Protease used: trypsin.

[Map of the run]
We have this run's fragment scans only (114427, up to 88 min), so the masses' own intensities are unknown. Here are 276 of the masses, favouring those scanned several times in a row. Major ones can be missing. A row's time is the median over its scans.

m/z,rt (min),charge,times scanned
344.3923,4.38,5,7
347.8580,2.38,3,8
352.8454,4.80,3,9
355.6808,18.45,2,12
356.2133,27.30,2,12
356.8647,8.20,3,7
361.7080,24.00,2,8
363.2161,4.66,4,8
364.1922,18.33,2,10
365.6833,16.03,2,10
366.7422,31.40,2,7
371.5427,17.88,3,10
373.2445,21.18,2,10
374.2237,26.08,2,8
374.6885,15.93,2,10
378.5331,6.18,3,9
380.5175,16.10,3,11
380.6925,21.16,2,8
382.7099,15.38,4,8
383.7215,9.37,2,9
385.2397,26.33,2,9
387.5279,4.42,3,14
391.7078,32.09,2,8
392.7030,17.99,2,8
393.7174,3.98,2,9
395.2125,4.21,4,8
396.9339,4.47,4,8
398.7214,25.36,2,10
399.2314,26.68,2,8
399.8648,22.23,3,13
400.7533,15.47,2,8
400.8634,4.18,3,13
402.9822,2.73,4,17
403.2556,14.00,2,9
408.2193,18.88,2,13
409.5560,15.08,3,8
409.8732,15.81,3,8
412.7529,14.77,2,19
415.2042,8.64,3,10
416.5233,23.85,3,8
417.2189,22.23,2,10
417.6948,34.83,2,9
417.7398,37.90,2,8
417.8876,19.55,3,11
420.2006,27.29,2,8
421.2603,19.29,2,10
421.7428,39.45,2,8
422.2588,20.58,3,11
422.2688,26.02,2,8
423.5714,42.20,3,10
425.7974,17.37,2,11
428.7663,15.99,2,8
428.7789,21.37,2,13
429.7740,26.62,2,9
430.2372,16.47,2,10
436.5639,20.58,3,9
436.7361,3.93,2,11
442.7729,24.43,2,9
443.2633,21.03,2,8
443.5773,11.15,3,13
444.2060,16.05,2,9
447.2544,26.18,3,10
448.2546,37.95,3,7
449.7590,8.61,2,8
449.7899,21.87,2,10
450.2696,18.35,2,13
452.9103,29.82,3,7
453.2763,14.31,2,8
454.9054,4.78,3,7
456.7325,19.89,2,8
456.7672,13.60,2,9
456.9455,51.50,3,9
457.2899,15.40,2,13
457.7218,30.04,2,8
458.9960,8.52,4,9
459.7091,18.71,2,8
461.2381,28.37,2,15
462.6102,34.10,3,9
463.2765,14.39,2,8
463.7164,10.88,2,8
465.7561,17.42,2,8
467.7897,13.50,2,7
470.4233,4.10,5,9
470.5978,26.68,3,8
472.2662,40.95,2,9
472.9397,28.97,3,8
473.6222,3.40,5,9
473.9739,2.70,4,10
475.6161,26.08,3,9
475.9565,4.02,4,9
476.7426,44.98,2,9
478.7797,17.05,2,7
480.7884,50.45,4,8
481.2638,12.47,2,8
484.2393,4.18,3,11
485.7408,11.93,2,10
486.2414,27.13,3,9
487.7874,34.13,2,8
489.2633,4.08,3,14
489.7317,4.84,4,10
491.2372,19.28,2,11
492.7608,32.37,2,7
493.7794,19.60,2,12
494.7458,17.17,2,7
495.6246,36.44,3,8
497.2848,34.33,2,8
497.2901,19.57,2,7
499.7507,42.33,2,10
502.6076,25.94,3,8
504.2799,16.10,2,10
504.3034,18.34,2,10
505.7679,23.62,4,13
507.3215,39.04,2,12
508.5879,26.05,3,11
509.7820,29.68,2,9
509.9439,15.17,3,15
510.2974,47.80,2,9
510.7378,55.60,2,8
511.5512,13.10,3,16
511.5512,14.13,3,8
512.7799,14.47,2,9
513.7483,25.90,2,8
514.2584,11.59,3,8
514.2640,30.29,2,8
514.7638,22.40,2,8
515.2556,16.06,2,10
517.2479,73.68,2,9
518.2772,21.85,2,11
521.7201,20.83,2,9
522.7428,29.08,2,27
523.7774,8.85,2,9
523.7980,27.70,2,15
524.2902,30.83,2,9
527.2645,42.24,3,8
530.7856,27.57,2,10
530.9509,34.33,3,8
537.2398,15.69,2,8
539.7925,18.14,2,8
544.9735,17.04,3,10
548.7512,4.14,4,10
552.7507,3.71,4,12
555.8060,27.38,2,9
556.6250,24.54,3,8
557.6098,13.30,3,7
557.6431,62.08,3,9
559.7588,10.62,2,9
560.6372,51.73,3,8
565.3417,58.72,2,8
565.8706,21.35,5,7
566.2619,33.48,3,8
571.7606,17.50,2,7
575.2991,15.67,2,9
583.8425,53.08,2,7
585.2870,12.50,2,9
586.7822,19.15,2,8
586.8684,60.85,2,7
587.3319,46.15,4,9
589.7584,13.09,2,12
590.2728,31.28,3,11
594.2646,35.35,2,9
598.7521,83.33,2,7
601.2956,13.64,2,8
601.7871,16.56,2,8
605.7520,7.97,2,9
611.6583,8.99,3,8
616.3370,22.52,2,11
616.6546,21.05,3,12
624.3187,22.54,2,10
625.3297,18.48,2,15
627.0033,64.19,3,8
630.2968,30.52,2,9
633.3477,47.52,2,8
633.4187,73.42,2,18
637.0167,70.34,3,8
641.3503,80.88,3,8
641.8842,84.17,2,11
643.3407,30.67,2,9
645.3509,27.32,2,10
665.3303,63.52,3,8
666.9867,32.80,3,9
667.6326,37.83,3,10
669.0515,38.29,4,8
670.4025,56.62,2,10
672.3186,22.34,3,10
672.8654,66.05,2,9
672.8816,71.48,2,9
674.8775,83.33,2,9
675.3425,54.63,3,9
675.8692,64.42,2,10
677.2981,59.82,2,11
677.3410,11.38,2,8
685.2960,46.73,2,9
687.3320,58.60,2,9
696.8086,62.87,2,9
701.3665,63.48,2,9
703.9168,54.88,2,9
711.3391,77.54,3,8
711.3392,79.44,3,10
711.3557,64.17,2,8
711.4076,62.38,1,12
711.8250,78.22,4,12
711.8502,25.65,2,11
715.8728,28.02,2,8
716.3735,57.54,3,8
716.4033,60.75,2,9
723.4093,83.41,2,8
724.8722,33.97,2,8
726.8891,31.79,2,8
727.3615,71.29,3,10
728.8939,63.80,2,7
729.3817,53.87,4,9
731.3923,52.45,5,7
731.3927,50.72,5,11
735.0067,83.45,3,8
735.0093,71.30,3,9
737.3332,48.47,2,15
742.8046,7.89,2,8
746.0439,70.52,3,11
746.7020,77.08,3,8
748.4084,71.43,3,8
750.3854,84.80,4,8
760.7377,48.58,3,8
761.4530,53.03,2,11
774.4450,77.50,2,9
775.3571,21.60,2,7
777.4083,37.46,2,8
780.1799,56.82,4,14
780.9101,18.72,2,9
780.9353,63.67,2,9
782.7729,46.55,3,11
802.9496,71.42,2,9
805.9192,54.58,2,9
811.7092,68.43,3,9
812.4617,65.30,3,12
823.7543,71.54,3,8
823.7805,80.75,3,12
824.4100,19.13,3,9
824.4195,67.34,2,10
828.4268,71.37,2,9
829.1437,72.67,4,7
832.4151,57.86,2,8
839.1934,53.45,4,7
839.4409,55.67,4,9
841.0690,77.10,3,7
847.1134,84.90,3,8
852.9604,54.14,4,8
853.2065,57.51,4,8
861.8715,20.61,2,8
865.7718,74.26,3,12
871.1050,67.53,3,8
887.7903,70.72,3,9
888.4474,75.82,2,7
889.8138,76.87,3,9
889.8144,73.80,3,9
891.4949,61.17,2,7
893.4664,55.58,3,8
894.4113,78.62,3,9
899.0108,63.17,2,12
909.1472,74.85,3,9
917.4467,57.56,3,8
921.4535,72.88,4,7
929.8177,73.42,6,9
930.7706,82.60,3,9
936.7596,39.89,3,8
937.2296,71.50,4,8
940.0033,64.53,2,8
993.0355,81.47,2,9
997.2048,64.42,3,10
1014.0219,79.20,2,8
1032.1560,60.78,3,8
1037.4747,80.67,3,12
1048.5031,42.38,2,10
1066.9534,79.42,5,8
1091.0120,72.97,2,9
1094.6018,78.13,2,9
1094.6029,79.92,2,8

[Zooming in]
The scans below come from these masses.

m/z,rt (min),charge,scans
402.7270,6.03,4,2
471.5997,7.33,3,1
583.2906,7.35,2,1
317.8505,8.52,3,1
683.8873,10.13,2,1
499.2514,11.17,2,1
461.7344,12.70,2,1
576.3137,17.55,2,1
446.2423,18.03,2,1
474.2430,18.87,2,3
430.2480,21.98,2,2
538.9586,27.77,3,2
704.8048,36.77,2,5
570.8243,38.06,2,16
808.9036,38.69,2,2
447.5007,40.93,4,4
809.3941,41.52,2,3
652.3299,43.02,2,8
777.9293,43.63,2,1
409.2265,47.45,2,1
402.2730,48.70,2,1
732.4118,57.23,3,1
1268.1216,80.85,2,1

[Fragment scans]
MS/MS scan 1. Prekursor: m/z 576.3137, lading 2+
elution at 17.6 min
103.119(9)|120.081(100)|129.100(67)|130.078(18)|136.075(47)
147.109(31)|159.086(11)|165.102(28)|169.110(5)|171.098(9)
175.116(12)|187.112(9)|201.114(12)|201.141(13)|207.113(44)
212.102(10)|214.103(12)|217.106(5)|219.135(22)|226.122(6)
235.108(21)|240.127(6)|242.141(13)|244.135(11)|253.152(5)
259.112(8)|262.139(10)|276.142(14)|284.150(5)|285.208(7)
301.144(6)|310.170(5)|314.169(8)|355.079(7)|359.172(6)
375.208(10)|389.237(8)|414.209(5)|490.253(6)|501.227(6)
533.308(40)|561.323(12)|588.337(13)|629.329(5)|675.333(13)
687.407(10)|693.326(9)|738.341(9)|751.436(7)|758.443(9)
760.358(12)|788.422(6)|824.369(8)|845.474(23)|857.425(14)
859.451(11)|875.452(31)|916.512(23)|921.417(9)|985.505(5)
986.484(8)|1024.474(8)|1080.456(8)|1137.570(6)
What each peak is: 389.237 is y3 +LEK | 588.337 is y5 +AQ | 687.407 is y6 +V | 758.443 is y7 +A | 845.474 is y8 +S | 916.512 is y9 +A | 235.108 is b2 +AY | 207.113 is a2 | 136.075 is immonium Y
Top hit: AYASAVAQLEK picked at isotope +1 [good, 95%]

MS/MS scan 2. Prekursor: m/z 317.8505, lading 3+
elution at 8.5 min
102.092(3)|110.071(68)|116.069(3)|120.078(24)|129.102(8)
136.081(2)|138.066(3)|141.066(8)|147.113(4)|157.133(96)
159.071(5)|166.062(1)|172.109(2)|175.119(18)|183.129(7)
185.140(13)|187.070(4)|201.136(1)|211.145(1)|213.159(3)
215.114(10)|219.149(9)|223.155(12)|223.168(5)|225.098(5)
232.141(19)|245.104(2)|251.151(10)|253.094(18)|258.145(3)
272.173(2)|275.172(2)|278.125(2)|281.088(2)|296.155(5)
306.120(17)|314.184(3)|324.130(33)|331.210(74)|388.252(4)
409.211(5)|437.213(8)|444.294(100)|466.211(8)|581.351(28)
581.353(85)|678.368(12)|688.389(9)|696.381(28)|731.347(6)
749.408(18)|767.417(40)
What each peak is: 175.119 is y1 +R | 232.141 is y2 +G | 331.210 is y3 +V | 444.294 is y4 +L | 581.351 is y5 +H | 696.381 is y6 +D | 767.417 is y7 +A | 215.114 is y2-NH3 | 314.184 is y3-NH3 | 678.368 is y6-H2O | 749.408 is y7-H2O | 157.133 is a2 | 187.070 is int(AD) | 213.159 is int(LV) | 223.155 is int(HL-CO) | 225.098 is int(DH-CO) | 251.151 is int(HL) | 253.094 is int(DH) | 324.130 is int(ADH) | 437.213 is int(IADH) | 110.071 is immonium H
Top hit: AIADHLVGR [firm, 99%]

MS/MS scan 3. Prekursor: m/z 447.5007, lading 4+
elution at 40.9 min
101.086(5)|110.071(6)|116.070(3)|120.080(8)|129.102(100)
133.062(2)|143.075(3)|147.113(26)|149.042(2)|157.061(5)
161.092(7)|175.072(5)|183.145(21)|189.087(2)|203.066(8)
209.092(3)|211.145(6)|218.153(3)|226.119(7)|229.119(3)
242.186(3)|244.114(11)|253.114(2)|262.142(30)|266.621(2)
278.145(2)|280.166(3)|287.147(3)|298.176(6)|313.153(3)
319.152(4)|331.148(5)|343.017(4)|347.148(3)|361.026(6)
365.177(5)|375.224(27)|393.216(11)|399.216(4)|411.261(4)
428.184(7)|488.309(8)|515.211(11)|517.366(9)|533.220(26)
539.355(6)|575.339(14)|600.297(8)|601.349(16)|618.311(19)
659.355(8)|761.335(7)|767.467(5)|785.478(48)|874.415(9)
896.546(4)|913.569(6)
What each peak is: 147.113 is y1 +K | 262.142 is y2 +D | 375.224 is y3 +L | 488.309 is y4 +L | 575.339 is y5 +S | 785.478 is y7 +PI | 913.569 is y8 +K | 203.066 is b2 +SD | 533.220 is b5 +KDS | 761.335 is b7 +LD | 874.415 is b8 +L | 129.102 is y1-H2O | 767.467 is y7-H2O | 896.546 is y8-NH3 | 313.153 is b3-H2O | 515.211 is b5-H2O | 175.072 is a2 | 211.145 is int(PI) | 229.119 is int(LD) | 242.186 is int(LK) | 280.166 is int(PIS-H2O) | 298.176 is int(PIS) | 411.261 is int(PISL)
Top hit: SDKDSLDLKPISLLDK [firm, 99%]

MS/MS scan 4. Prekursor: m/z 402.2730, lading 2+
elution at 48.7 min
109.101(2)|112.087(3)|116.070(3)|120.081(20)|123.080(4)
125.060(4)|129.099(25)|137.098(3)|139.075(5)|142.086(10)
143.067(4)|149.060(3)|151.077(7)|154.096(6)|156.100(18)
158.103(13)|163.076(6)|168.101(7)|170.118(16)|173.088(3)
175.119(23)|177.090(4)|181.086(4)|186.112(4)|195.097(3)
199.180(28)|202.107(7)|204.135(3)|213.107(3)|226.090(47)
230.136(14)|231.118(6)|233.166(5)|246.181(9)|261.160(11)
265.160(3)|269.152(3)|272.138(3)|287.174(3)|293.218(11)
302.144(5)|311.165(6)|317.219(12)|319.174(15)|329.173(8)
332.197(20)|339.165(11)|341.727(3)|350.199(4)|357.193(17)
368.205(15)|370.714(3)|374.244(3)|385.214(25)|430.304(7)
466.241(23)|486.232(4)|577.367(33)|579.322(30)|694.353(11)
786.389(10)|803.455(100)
What each peak is: 246.181 is y2 +VK | 317.219 is y3 +A | 430.304 is y4 +L | 577.367 is y5 +F | 374.244 is b3 +LLF | 199.180 is a2 | 120.081 is immonium F
Top hit: LLFLAVK [tentative, 40%]

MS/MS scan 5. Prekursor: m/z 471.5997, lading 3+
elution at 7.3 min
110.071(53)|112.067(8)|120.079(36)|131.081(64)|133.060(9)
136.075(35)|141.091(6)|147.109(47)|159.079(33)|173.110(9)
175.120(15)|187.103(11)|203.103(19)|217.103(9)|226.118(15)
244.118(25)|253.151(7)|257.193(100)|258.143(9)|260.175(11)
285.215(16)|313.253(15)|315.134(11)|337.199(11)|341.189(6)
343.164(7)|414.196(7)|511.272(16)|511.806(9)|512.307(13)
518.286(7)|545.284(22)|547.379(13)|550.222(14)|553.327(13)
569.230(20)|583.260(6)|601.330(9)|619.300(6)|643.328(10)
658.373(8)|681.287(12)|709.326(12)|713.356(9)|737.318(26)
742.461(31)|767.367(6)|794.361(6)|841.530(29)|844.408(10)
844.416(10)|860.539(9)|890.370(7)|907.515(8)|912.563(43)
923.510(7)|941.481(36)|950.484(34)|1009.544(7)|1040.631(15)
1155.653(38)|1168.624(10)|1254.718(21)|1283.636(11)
What each peak is: no ion series assigned
Top hit: unidentified

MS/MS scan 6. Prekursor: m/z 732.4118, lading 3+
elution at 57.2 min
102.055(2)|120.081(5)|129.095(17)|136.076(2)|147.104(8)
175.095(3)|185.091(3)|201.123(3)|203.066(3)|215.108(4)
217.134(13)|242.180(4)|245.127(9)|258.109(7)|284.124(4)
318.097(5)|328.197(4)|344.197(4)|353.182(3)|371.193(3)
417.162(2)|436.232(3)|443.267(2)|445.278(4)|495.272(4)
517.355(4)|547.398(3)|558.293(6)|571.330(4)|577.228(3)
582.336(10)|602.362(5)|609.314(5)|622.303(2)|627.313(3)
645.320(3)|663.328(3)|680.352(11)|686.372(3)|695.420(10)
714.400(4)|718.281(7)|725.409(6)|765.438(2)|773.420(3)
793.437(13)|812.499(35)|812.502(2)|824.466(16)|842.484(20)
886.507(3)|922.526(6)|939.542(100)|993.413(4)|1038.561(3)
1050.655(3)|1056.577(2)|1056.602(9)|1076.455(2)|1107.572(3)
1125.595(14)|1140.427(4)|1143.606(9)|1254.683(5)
What each peak is: 445.278 is y4 | 582.336 is y5 +H | 695.420 is y6 +L | 939.542 is y8 +PF | 1254.683 is y11 +DSI | 258.109 is b2 +EQ | 371.193 is b3 +L | 842.484 is b7 | 1056.577 is b9 +VD | 1143.606 is b10 +S | 353.182 is b3-H2O | 824.466 is b7-H2O | 1038.561 is b9-H2O | 1125.595 is b10-H2O | 102.055 is a1 | 201.123 is int(SI) | 203.066 is int(DS) | 217.134 is int(PF-CO) | 245.127 is int(PF) | 344.197 is int(PFV) | 436.232 is int(LHNA) | 443.267 is int(PFVV) | 495.272 is int(PFLH) | 558.293 is int(PFVVD) | 609.314 is int(PFLHN) | 645.320 is int(PFVVDS) | 680.352 is int(PFLHNA) | 120.081 is immonium F
Top hit: EQLKPFVVDSIPFLHNAIK [firm, 99%]

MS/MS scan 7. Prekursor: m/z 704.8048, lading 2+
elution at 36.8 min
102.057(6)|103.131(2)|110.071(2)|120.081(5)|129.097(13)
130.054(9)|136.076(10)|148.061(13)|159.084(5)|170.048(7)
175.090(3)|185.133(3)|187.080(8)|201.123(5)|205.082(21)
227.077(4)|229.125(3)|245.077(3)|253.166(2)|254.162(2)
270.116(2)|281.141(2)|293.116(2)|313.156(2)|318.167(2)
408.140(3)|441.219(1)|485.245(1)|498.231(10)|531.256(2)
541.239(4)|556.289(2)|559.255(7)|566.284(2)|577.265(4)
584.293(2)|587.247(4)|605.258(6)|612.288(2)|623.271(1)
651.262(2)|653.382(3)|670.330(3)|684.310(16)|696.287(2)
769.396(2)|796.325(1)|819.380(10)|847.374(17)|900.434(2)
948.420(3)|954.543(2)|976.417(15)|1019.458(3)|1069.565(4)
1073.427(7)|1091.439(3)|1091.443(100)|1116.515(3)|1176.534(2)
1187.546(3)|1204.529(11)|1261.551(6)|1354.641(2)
What each peak is: 148.061 is y1 +E | 205.082 is y2 +G | 318.167 is y3 +I | 254.162 is b2 +RP | 498.231 is b4 +ED | 684.310 is b5 +W | 847.374 is b6 +Y | 976.417 is b7 +E | 1091.443 is b8 +D | 1204.529 is b9 +I | 1261.551 is b10 +G | 1073.427 is b8-H2O | 819.380 is a6 | 948.420 is a7 | 1176.534 is a9 | 696.287 is p-NH3²⁺ | 245.077 is int(ED) | 293.116 is int(YE) | 408.140 is int(YED) | 102.057 is immonium E | 136.076 is immonium Y
Top hit: RPEDWYEDIGE [firm, 99%]

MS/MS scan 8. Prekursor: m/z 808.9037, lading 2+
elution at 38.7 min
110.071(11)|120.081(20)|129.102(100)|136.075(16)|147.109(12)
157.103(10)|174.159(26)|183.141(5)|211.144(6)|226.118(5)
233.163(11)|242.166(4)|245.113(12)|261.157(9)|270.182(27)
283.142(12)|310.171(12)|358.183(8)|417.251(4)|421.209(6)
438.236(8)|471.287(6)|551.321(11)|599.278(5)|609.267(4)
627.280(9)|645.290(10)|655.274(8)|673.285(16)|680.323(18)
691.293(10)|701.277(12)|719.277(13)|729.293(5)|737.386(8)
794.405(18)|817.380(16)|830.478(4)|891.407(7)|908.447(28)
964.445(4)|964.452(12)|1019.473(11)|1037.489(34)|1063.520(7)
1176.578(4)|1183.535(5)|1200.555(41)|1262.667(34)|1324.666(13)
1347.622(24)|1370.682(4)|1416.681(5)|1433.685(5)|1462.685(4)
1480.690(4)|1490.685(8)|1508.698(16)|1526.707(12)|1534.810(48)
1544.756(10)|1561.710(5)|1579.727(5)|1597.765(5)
What each peak is: 438.236 is y3 +QYK | 551.321 is y4 +L | 737.386 is y6 +GE | 794.405 is y7 +G | 908.447 is y8 +N | 1037.489 is y9 +E | 1200.555 is y10 +Y | 1347.622 is y11 +F | 270.182 is b3 +GVI | 417.251 is b4 +F | 421.209 is y3-NH3 | 1019.473 is y9-H2O | 1183.535 is y10-NH3 | 129.102 is a2 | 120.081 is immonium F | 136.075 is immonium Y
Top hit: GVIFYENGGELQYK [firm, 99%]

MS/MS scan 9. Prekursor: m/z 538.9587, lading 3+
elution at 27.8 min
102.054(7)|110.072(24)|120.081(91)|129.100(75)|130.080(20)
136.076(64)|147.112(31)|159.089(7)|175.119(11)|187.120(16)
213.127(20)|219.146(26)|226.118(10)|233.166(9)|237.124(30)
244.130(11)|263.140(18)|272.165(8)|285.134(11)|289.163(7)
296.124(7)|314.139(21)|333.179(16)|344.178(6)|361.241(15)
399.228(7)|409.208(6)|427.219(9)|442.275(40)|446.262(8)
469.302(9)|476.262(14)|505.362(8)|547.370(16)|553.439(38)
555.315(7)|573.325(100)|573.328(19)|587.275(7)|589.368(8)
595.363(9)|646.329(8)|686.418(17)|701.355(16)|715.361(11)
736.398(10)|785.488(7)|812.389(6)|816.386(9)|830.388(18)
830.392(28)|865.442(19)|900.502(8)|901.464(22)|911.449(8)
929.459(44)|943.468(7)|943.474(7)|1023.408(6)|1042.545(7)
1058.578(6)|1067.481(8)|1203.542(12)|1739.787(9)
What each peak is: 147.112 is y1 +K | 361.241 is y3 +TL | 573.325 is y5 +PD | 686.418 is y6 +L | 785.488 is y7 +V | 900.502 is y8 +D | 244.130 is b2 +DK | 715.361 is b6 | 830.388 is b7 +D | 929.459 is b8 +V | 1042.545 is b9 +L | 555.315 is y5-H2O | 226.118 is b2-H2O | 812.389 is b7-H2O | 911.449 is b8-H2O | 901.464 is a8 | 427.219 is int(LPDT)
Top hit: DKDKDLDVLPDTLK [firm, 99%]

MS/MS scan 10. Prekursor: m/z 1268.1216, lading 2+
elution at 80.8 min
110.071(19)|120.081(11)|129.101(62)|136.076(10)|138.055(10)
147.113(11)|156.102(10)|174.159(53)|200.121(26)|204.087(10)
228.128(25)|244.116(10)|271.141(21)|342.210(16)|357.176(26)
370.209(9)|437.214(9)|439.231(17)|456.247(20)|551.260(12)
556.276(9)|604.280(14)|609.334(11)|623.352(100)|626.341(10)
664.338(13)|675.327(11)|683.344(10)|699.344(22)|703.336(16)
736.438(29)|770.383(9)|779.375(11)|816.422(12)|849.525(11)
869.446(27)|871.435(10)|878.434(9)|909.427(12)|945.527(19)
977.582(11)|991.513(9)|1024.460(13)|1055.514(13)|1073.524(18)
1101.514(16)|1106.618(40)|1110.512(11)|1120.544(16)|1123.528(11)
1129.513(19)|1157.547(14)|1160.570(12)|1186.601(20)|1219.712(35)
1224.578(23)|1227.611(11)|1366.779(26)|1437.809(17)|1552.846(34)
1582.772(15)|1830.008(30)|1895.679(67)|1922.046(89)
What each peak is: no ion series assigned
Top hit: unassigned

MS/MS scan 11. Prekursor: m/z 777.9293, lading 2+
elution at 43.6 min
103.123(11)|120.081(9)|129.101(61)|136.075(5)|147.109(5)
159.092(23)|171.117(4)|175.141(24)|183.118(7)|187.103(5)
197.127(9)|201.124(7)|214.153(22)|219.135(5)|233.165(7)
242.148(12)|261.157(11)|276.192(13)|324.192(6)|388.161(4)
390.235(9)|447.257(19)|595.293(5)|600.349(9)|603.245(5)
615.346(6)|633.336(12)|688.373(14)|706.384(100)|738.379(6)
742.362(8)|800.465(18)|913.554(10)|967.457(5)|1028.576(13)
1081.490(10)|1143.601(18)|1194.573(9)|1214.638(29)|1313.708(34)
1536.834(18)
What each peak is: 600.349 is y5 | 800.465 is y7 +TV | 913.554 is y8 +L | 1028.576 is y9 +D | 1143.601 is y10 +D | 1214.638 is y11 +A | 1313.708 is y12 +V | 242.148 is b2 +QI | 324.192 is b3-NH3 | 214.153 is a2
Top hit: QIVADDLTVTNPLR [firm, 99%]

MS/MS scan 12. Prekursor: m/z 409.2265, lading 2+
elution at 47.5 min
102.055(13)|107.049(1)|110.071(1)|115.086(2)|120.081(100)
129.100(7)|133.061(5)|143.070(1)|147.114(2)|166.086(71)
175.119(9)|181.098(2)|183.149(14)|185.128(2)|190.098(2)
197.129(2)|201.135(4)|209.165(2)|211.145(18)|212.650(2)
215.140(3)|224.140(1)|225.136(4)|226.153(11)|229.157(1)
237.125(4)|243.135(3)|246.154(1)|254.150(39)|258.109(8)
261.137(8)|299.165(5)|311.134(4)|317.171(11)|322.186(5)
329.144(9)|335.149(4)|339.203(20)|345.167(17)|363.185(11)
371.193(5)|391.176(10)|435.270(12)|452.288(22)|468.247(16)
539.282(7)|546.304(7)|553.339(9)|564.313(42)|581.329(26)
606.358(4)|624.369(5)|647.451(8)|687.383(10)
What each peak is: 166.086 is y1 +F | 237.125 is y2 +A | 211.145 is b2 +LP | 452.288 is b4 +IQ | 581.329 is b5 +E | 183.149 is a2 | 553.339 is a5 | 258.109 is int(QE) | 311.134 is int(QEA-H2O) | 329.144 is int(QEA) | 339.203 is int(PIQ) | 371.193 is int(IQE) | 468.247 is int(PIQE) | 539.282 is int(PIQEA) | 102.055 is immonium E | 120.081 is immonium F
Top hit: LPIQEAF [good, 85%]

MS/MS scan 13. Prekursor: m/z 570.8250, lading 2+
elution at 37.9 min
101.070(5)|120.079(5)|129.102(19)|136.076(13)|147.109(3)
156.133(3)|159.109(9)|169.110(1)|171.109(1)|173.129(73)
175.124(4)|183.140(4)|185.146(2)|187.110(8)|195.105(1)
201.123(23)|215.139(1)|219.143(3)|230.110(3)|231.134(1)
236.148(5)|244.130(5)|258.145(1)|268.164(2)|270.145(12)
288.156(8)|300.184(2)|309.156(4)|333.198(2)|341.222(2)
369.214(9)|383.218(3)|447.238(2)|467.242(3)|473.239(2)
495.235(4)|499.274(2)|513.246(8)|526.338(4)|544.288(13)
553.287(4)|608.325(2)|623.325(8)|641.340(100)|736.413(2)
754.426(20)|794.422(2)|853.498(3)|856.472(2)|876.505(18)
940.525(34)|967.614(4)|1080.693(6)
What each peak is: 447.238 is y3 +NWK | 544.288 is y4 +P | 641.340 is y5 +P | 754.426 is y6 +L | 853.498 is y7 +V | 940.525 is y8 +S | 201.123 is b2 +TV | 288.156 is b3 +S | 129.102 is y1-H2O | 270.145 is b3-H2O | 369.214 is b4-H2O | 173.129 is a2 | 187.110 is int(VS) | 309.156 is int(PPN) | 495.235 is int(PPNW)
Top hit: TVSVLPPNWK [firm, 99%]

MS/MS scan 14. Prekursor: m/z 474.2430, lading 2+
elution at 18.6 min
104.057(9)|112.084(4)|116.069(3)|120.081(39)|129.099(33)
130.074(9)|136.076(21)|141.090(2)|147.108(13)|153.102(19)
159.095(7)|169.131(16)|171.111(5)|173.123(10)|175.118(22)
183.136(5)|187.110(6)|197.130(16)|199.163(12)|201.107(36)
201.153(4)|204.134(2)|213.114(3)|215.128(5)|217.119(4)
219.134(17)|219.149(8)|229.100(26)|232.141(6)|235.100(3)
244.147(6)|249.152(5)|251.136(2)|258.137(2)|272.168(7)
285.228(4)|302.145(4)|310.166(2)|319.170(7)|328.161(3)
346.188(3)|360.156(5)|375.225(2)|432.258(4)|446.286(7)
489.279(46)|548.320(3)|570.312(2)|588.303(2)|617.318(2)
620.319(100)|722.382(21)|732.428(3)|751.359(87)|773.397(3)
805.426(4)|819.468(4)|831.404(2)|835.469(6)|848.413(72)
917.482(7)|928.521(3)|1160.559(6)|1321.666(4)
What each peak is: 175.118 is y1 +R | 232.141 is y2 +G | 319.170 is y3 +S | 432.258 is y4 +I | 489.279 is y5 +G | 620.319 is y6 +M | 751.359 is y7 +M | 848.413 is y8 +P | 197.130 is b2 +VP | 302.145 is y3-NH3 | 169.131 is a2 | 201.107 is int(PM-CO) | 229.100 is int(PM)
Top hit: VPMMGISGR [firm, 99%]

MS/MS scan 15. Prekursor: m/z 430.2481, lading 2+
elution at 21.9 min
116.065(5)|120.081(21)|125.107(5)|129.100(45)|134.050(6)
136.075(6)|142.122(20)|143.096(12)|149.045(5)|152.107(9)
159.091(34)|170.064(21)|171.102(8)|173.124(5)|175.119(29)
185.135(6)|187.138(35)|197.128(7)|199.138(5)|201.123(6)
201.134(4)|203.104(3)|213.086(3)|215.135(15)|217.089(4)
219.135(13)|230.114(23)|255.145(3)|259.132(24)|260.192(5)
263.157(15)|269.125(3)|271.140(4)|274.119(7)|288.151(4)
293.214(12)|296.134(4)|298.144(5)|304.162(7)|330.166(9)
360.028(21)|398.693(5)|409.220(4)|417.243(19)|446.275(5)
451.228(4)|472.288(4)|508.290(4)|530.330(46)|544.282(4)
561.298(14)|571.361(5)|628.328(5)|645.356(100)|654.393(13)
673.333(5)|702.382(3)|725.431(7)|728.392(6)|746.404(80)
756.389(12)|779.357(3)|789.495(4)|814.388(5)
What each peak is: 175.119 is y1 +R | 304.162 is y2 +E | 417.243 is y3 +L | 530.330 is y4 +L | 645.356 is y5 +D | 746.404 is y6 +T | 330.166 is b3 +LTD | 628.328 is y5-NH3 | 728.392 is y6-H2O | 197.128 is b2-H2O
Top hit: LTDLLER [firm, 99%]

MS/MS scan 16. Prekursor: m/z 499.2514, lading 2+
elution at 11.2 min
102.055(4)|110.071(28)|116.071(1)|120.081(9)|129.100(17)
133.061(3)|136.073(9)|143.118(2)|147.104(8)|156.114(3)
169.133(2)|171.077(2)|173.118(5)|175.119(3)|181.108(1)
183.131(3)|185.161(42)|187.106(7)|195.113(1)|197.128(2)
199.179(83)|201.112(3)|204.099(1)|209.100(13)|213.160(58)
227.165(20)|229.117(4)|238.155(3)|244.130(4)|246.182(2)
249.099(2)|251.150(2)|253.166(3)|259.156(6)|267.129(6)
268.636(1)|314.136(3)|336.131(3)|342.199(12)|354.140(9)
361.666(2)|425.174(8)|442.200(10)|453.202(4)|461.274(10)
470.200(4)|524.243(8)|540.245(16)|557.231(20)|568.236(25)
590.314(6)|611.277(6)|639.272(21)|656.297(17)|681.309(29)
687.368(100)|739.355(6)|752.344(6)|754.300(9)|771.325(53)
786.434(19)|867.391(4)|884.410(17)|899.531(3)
What each peak is: 133.061 is y1 +N | 204.099 is y2 +A | 470.200 is y4 +EH | 557.231 is y5 +S | 656.297 is y6 +V | 771.325 is y7 +D | 884.410 is y8 +L | 342.199 is b3 +LLD | 639.272 is y6-NH3 | 754.300 is y7-NH3 | 867.391 is y8-NH3 | 199.179 is a2 | 336.131 is int(SEH-H2O) | 354.140 is int(SEH) | 425.174 is int(SEHA) | 102.055 is immonium E | 110.071 is immonium H
Top hit: LLDVSEHAN [firm, 99%]

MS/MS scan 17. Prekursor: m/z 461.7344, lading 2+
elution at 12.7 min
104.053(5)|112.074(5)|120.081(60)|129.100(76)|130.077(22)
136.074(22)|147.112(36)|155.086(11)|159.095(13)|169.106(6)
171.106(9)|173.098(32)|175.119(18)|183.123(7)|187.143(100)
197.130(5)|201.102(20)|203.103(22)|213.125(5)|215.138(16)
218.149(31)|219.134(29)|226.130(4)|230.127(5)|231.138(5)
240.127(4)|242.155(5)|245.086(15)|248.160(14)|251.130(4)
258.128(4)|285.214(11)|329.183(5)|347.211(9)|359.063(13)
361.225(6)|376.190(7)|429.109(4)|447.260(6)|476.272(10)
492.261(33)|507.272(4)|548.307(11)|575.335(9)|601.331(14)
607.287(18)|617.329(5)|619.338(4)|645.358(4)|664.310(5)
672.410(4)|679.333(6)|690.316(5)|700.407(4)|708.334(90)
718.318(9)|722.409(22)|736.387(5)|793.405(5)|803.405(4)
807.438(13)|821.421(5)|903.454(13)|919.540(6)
What each peak is: 175.119 is y1 +R | 361.225 is y3 +SV | 492.261 is y4 +M | 607.287 is y5 +D | 708.334 is y6 +T | 821.421 is y7 +L | 215.138 is b2 +TL | 690.316 is y6-H2O | 803.405 is y7-H2O | 197.130 is b2-H2O | 187.143 is a2 | 104.053 is immonium M
Top hit: TLTDMSVR [good, 90%]

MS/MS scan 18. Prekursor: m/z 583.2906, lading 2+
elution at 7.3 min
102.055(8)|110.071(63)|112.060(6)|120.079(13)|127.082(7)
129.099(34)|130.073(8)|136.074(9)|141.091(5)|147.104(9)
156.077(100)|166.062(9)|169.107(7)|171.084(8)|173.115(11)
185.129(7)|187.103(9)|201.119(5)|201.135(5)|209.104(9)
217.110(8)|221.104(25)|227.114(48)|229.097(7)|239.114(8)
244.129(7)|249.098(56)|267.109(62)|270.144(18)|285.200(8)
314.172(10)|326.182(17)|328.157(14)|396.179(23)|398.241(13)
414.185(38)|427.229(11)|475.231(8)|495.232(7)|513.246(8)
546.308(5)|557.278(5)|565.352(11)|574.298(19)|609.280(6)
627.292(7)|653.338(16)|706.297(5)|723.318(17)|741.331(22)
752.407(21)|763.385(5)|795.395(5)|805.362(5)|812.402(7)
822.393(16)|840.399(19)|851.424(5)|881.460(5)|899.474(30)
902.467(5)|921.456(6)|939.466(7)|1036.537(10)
What each peak is: 156.077 is y1 +H | 227.114 is y2 +A | 326.182 is y3 +V | 653.338 is y6 +NNV | 752.407 is y7 +V | 899.474 is y8 +F | 1036.537 is y9 +H | 267.109 is b2 +EH | 513.246 is b4 +FV | 627.292 is b5 +N | 741.331 is b6 +N | 840.399 is b7 +V | 939.466 is b8 +V | 209.104 is y2-H2O | 249.098 is b2-H2O | 495.232 is b4-H2O | 609.280 is b5-H2O | 723.318 is b6-H2O | 822.393 is b7-H2O | 921.456 is b8-H2O | 102.055 is a1 | 239.114 is a2 | 812.402 is a7 | 427.229 is int(VNNV) | 475.231 is int(FVNN) | 110.071 is immonium H | 120.079 is immonium F
Top hit: EHFVNNVVAH [firm, 99%]

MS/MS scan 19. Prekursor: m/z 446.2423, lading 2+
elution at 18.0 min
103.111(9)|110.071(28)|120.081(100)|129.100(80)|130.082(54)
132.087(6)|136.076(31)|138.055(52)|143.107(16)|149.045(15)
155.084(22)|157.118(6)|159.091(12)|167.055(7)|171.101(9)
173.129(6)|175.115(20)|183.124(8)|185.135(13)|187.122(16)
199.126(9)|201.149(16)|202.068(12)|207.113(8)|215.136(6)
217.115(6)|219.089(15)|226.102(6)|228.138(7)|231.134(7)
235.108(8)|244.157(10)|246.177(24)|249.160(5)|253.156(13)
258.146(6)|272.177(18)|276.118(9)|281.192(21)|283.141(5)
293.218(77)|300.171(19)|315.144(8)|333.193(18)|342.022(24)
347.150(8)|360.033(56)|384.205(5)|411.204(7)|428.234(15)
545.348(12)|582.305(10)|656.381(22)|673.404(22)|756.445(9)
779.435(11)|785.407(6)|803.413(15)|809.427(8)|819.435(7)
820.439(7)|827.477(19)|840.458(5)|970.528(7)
What each peak is: 246.177 is y2 +VK | 545.348 is y4 +WL | 673.404 is y5 +Q | 820.439 is y6 +M(+15.99) | 656.381 is y5-NH3 | 756.445 is y6-CH4SO | 803.413 is y6-NH3 | 283.141 is b3-CH4SO | 582.305 is b5-CH4SO | 159.091 is immonium W
Top hit: AM(+15.99)QWLVK [good, 90%]

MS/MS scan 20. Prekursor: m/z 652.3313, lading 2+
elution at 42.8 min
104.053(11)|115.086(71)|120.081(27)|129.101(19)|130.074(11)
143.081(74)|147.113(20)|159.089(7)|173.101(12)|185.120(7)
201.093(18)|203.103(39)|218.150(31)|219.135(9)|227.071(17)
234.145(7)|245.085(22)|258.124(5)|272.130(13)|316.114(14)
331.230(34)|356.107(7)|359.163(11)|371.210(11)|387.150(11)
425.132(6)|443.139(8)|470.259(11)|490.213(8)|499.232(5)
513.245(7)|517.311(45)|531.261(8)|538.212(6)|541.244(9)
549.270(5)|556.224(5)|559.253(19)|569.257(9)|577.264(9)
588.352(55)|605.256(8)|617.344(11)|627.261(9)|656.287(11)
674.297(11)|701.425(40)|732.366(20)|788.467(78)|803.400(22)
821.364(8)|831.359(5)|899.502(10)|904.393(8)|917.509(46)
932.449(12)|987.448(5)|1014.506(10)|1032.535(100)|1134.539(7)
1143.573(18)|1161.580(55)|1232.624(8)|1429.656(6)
What each peak is: 147.113 is y1 +K | 218.150 is y2 +A | 331.230 is y3 +L | 517.311 is y4 +W | 588.352 is y5 +A | 701.425 is y6 +L | 788.467 is y7 +S | 917.509 is y8 +E | 1032.535 is y9 +D | 1161.580 is y10 +E | 1232.624 is y11 +A | 143.081 is b2 +AA | 387.150 is b4 +ED | 129.101 is y1-H2O | 899.502 is y8-H2O | 1143.573 is y10-H2O | 115.086 is a2 | 258.124 is int(AW) | 316.114 is int(AED) | 371.210 is int(LAW) | 159.089 is immonium W
Top hit: AAEDESLAWLAK [firm, 99%]

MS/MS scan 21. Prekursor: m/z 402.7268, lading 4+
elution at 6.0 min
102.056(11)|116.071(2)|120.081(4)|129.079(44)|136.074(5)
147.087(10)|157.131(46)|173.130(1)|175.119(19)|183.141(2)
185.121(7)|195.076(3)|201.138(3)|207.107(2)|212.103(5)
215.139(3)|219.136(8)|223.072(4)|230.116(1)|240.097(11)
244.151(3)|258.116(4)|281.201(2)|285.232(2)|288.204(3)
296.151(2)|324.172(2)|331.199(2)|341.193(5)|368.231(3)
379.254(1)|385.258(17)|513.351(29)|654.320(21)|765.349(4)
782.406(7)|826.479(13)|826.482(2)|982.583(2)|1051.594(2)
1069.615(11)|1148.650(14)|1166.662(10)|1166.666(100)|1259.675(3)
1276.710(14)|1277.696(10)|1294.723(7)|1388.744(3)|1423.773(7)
What each peak is: 175.119 is y1 +R | 288.204 is y2 +L | 385.258 is y3 +P | 513.351 is y4 +K | 826.479 is y7 +PTD | 982.583 is y8 +R | 1069.615 is y9 +S | 1166.666 is y10 +P | 1294.723 is y11 +Q | 1423.773 is y12 +E | 368.231 is y3-NH3 | 1051.594 is y9-H2O | 1148.650 is y10-H2O | 1276.710 is y11-H2O | 1277.696 is y11-NH3 | 157.131 is a2 | 341.193 is int(PSR) | 654.320 is int(PSRPTD) | 102.056 is immonium E
Top hit: AIEQPSRPTDKPLR [firm, 99%]

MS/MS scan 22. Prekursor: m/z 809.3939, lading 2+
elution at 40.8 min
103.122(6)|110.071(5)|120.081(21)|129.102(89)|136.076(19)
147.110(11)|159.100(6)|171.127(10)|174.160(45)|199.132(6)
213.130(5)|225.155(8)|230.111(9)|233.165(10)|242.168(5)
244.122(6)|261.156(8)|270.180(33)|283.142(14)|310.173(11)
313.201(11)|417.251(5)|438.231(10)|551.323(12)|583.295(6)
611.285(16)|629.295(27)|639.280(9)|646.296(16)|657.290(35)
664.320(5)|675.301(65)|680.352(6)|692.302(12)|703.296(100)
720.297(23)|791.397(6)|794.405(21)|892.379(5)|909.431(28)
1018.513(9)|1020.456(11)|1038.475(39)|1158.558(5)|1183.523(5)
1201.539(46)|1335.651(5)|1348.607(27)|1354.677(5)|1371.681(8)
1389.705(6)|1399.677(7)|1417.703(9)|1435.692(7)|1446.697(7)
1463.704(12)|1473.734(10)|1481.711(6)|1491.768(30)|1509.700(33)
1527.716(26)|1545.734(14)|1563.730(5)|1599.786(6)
Compared with scan 8, the neutral mass is about 0.98 Da heavier. Shared peaks include scan 8's b3, b4, y3, y4 and y7. Moved by the same mass: that scan's y8 to 909.431, y9 to 1038.475, y10 to 1201.539, y11 to 1348.607.
What each peak is: 147.110 is y1 +K | 310.173 is y2 +Y | 438.231 is y3 +Q | 551.323 is y4 +L | 680.352 is y5 +E | 794.405 is y7 +GG | 909.431 is y8 +N(+0.98) | 1038.475 is y9 +E | 1201.539 is y10 +Y | 1348.607 is y11 +F | 270.180 is b3 +GVI | 417.251 is b4 +F | 1020.456 is y9-H2O | 1183.523 is y10-H2O | 129.102 is a2 | 120.081 is immonium F | 136.076 is immonium Y
Top hit: GVIFYEN(+0.98)GGELQYK [firm, 99%]

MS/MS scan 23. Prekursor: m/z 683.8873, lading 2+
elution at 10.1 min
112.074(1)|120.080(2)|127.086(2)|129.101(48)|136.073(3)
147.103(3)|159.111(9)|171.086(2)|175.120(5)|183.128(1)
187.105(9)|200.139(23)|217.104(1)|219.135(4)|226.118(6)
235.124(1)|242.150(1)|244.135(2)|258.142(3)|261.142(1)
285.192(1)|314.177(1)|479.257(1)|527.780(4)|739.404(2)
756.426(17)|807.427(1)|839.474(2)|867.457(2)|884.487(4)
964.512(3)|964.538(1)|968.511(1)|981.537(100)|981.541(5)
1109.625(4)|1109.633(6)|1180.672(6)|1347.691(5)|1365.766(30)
What each peak is: 175.120 is y1 +R | 756.426 is y6 | 884.487 is y7 +Q | 981.537 is y8 +P | 1109.633 is y9 +K | 1180.672 is y10 +A | 187.105 is b2 +SV | 258.142 is b3 +A | 739.404 is y6-NH3 | 867.457 is y7-NH3 | 964.512 is y8-NH3 | 159.111 is a2 | 200.139 is int(AK) | 226.118 is int(PQ)
Top hit: SVAKPQPIELER [firm, 99%]

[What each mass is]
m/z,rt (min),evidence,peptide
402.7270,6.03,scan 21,AIEQPSRPTDKPLR
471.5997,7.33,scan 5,unknown
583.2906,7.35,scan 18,EHFVNNVVAH
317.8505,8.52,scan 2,AIADHLVGR
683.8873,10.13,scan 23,SVAKPQPIELER
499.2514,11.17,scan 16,LLDVSEHAN
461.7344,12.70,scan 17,TLTDMSVR
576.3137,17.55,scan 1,AYASAVAQLEK picked at isotope +1
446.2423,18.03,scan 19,AM(+15.99)QWLVK
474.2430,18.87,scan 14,VPMMGISGR
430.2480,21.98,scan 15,LTDLLER
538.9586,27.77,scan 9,DKDKDLDVLPDTLK
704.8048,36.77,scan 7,RPEDWYEDIGE
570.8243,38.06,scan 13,TVSVLPPNWK
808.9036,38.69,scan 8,GVIFYENGGELQYK
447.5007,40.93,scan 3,SDKDSLDLKPISLLDK
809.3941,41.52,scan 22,GVIFYEN(+0.98)GGELQYK
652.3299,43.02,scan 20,AAEDESLAWLAK
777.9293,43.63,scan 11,QIVADDLTVTNPLR
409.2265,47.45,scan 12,LPIQEAF
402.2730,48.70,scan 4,LLFLAVK (only a guess)
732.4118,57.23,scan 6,EQLKPFVVDSIPFLHNAIK
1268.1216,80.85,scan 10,unknown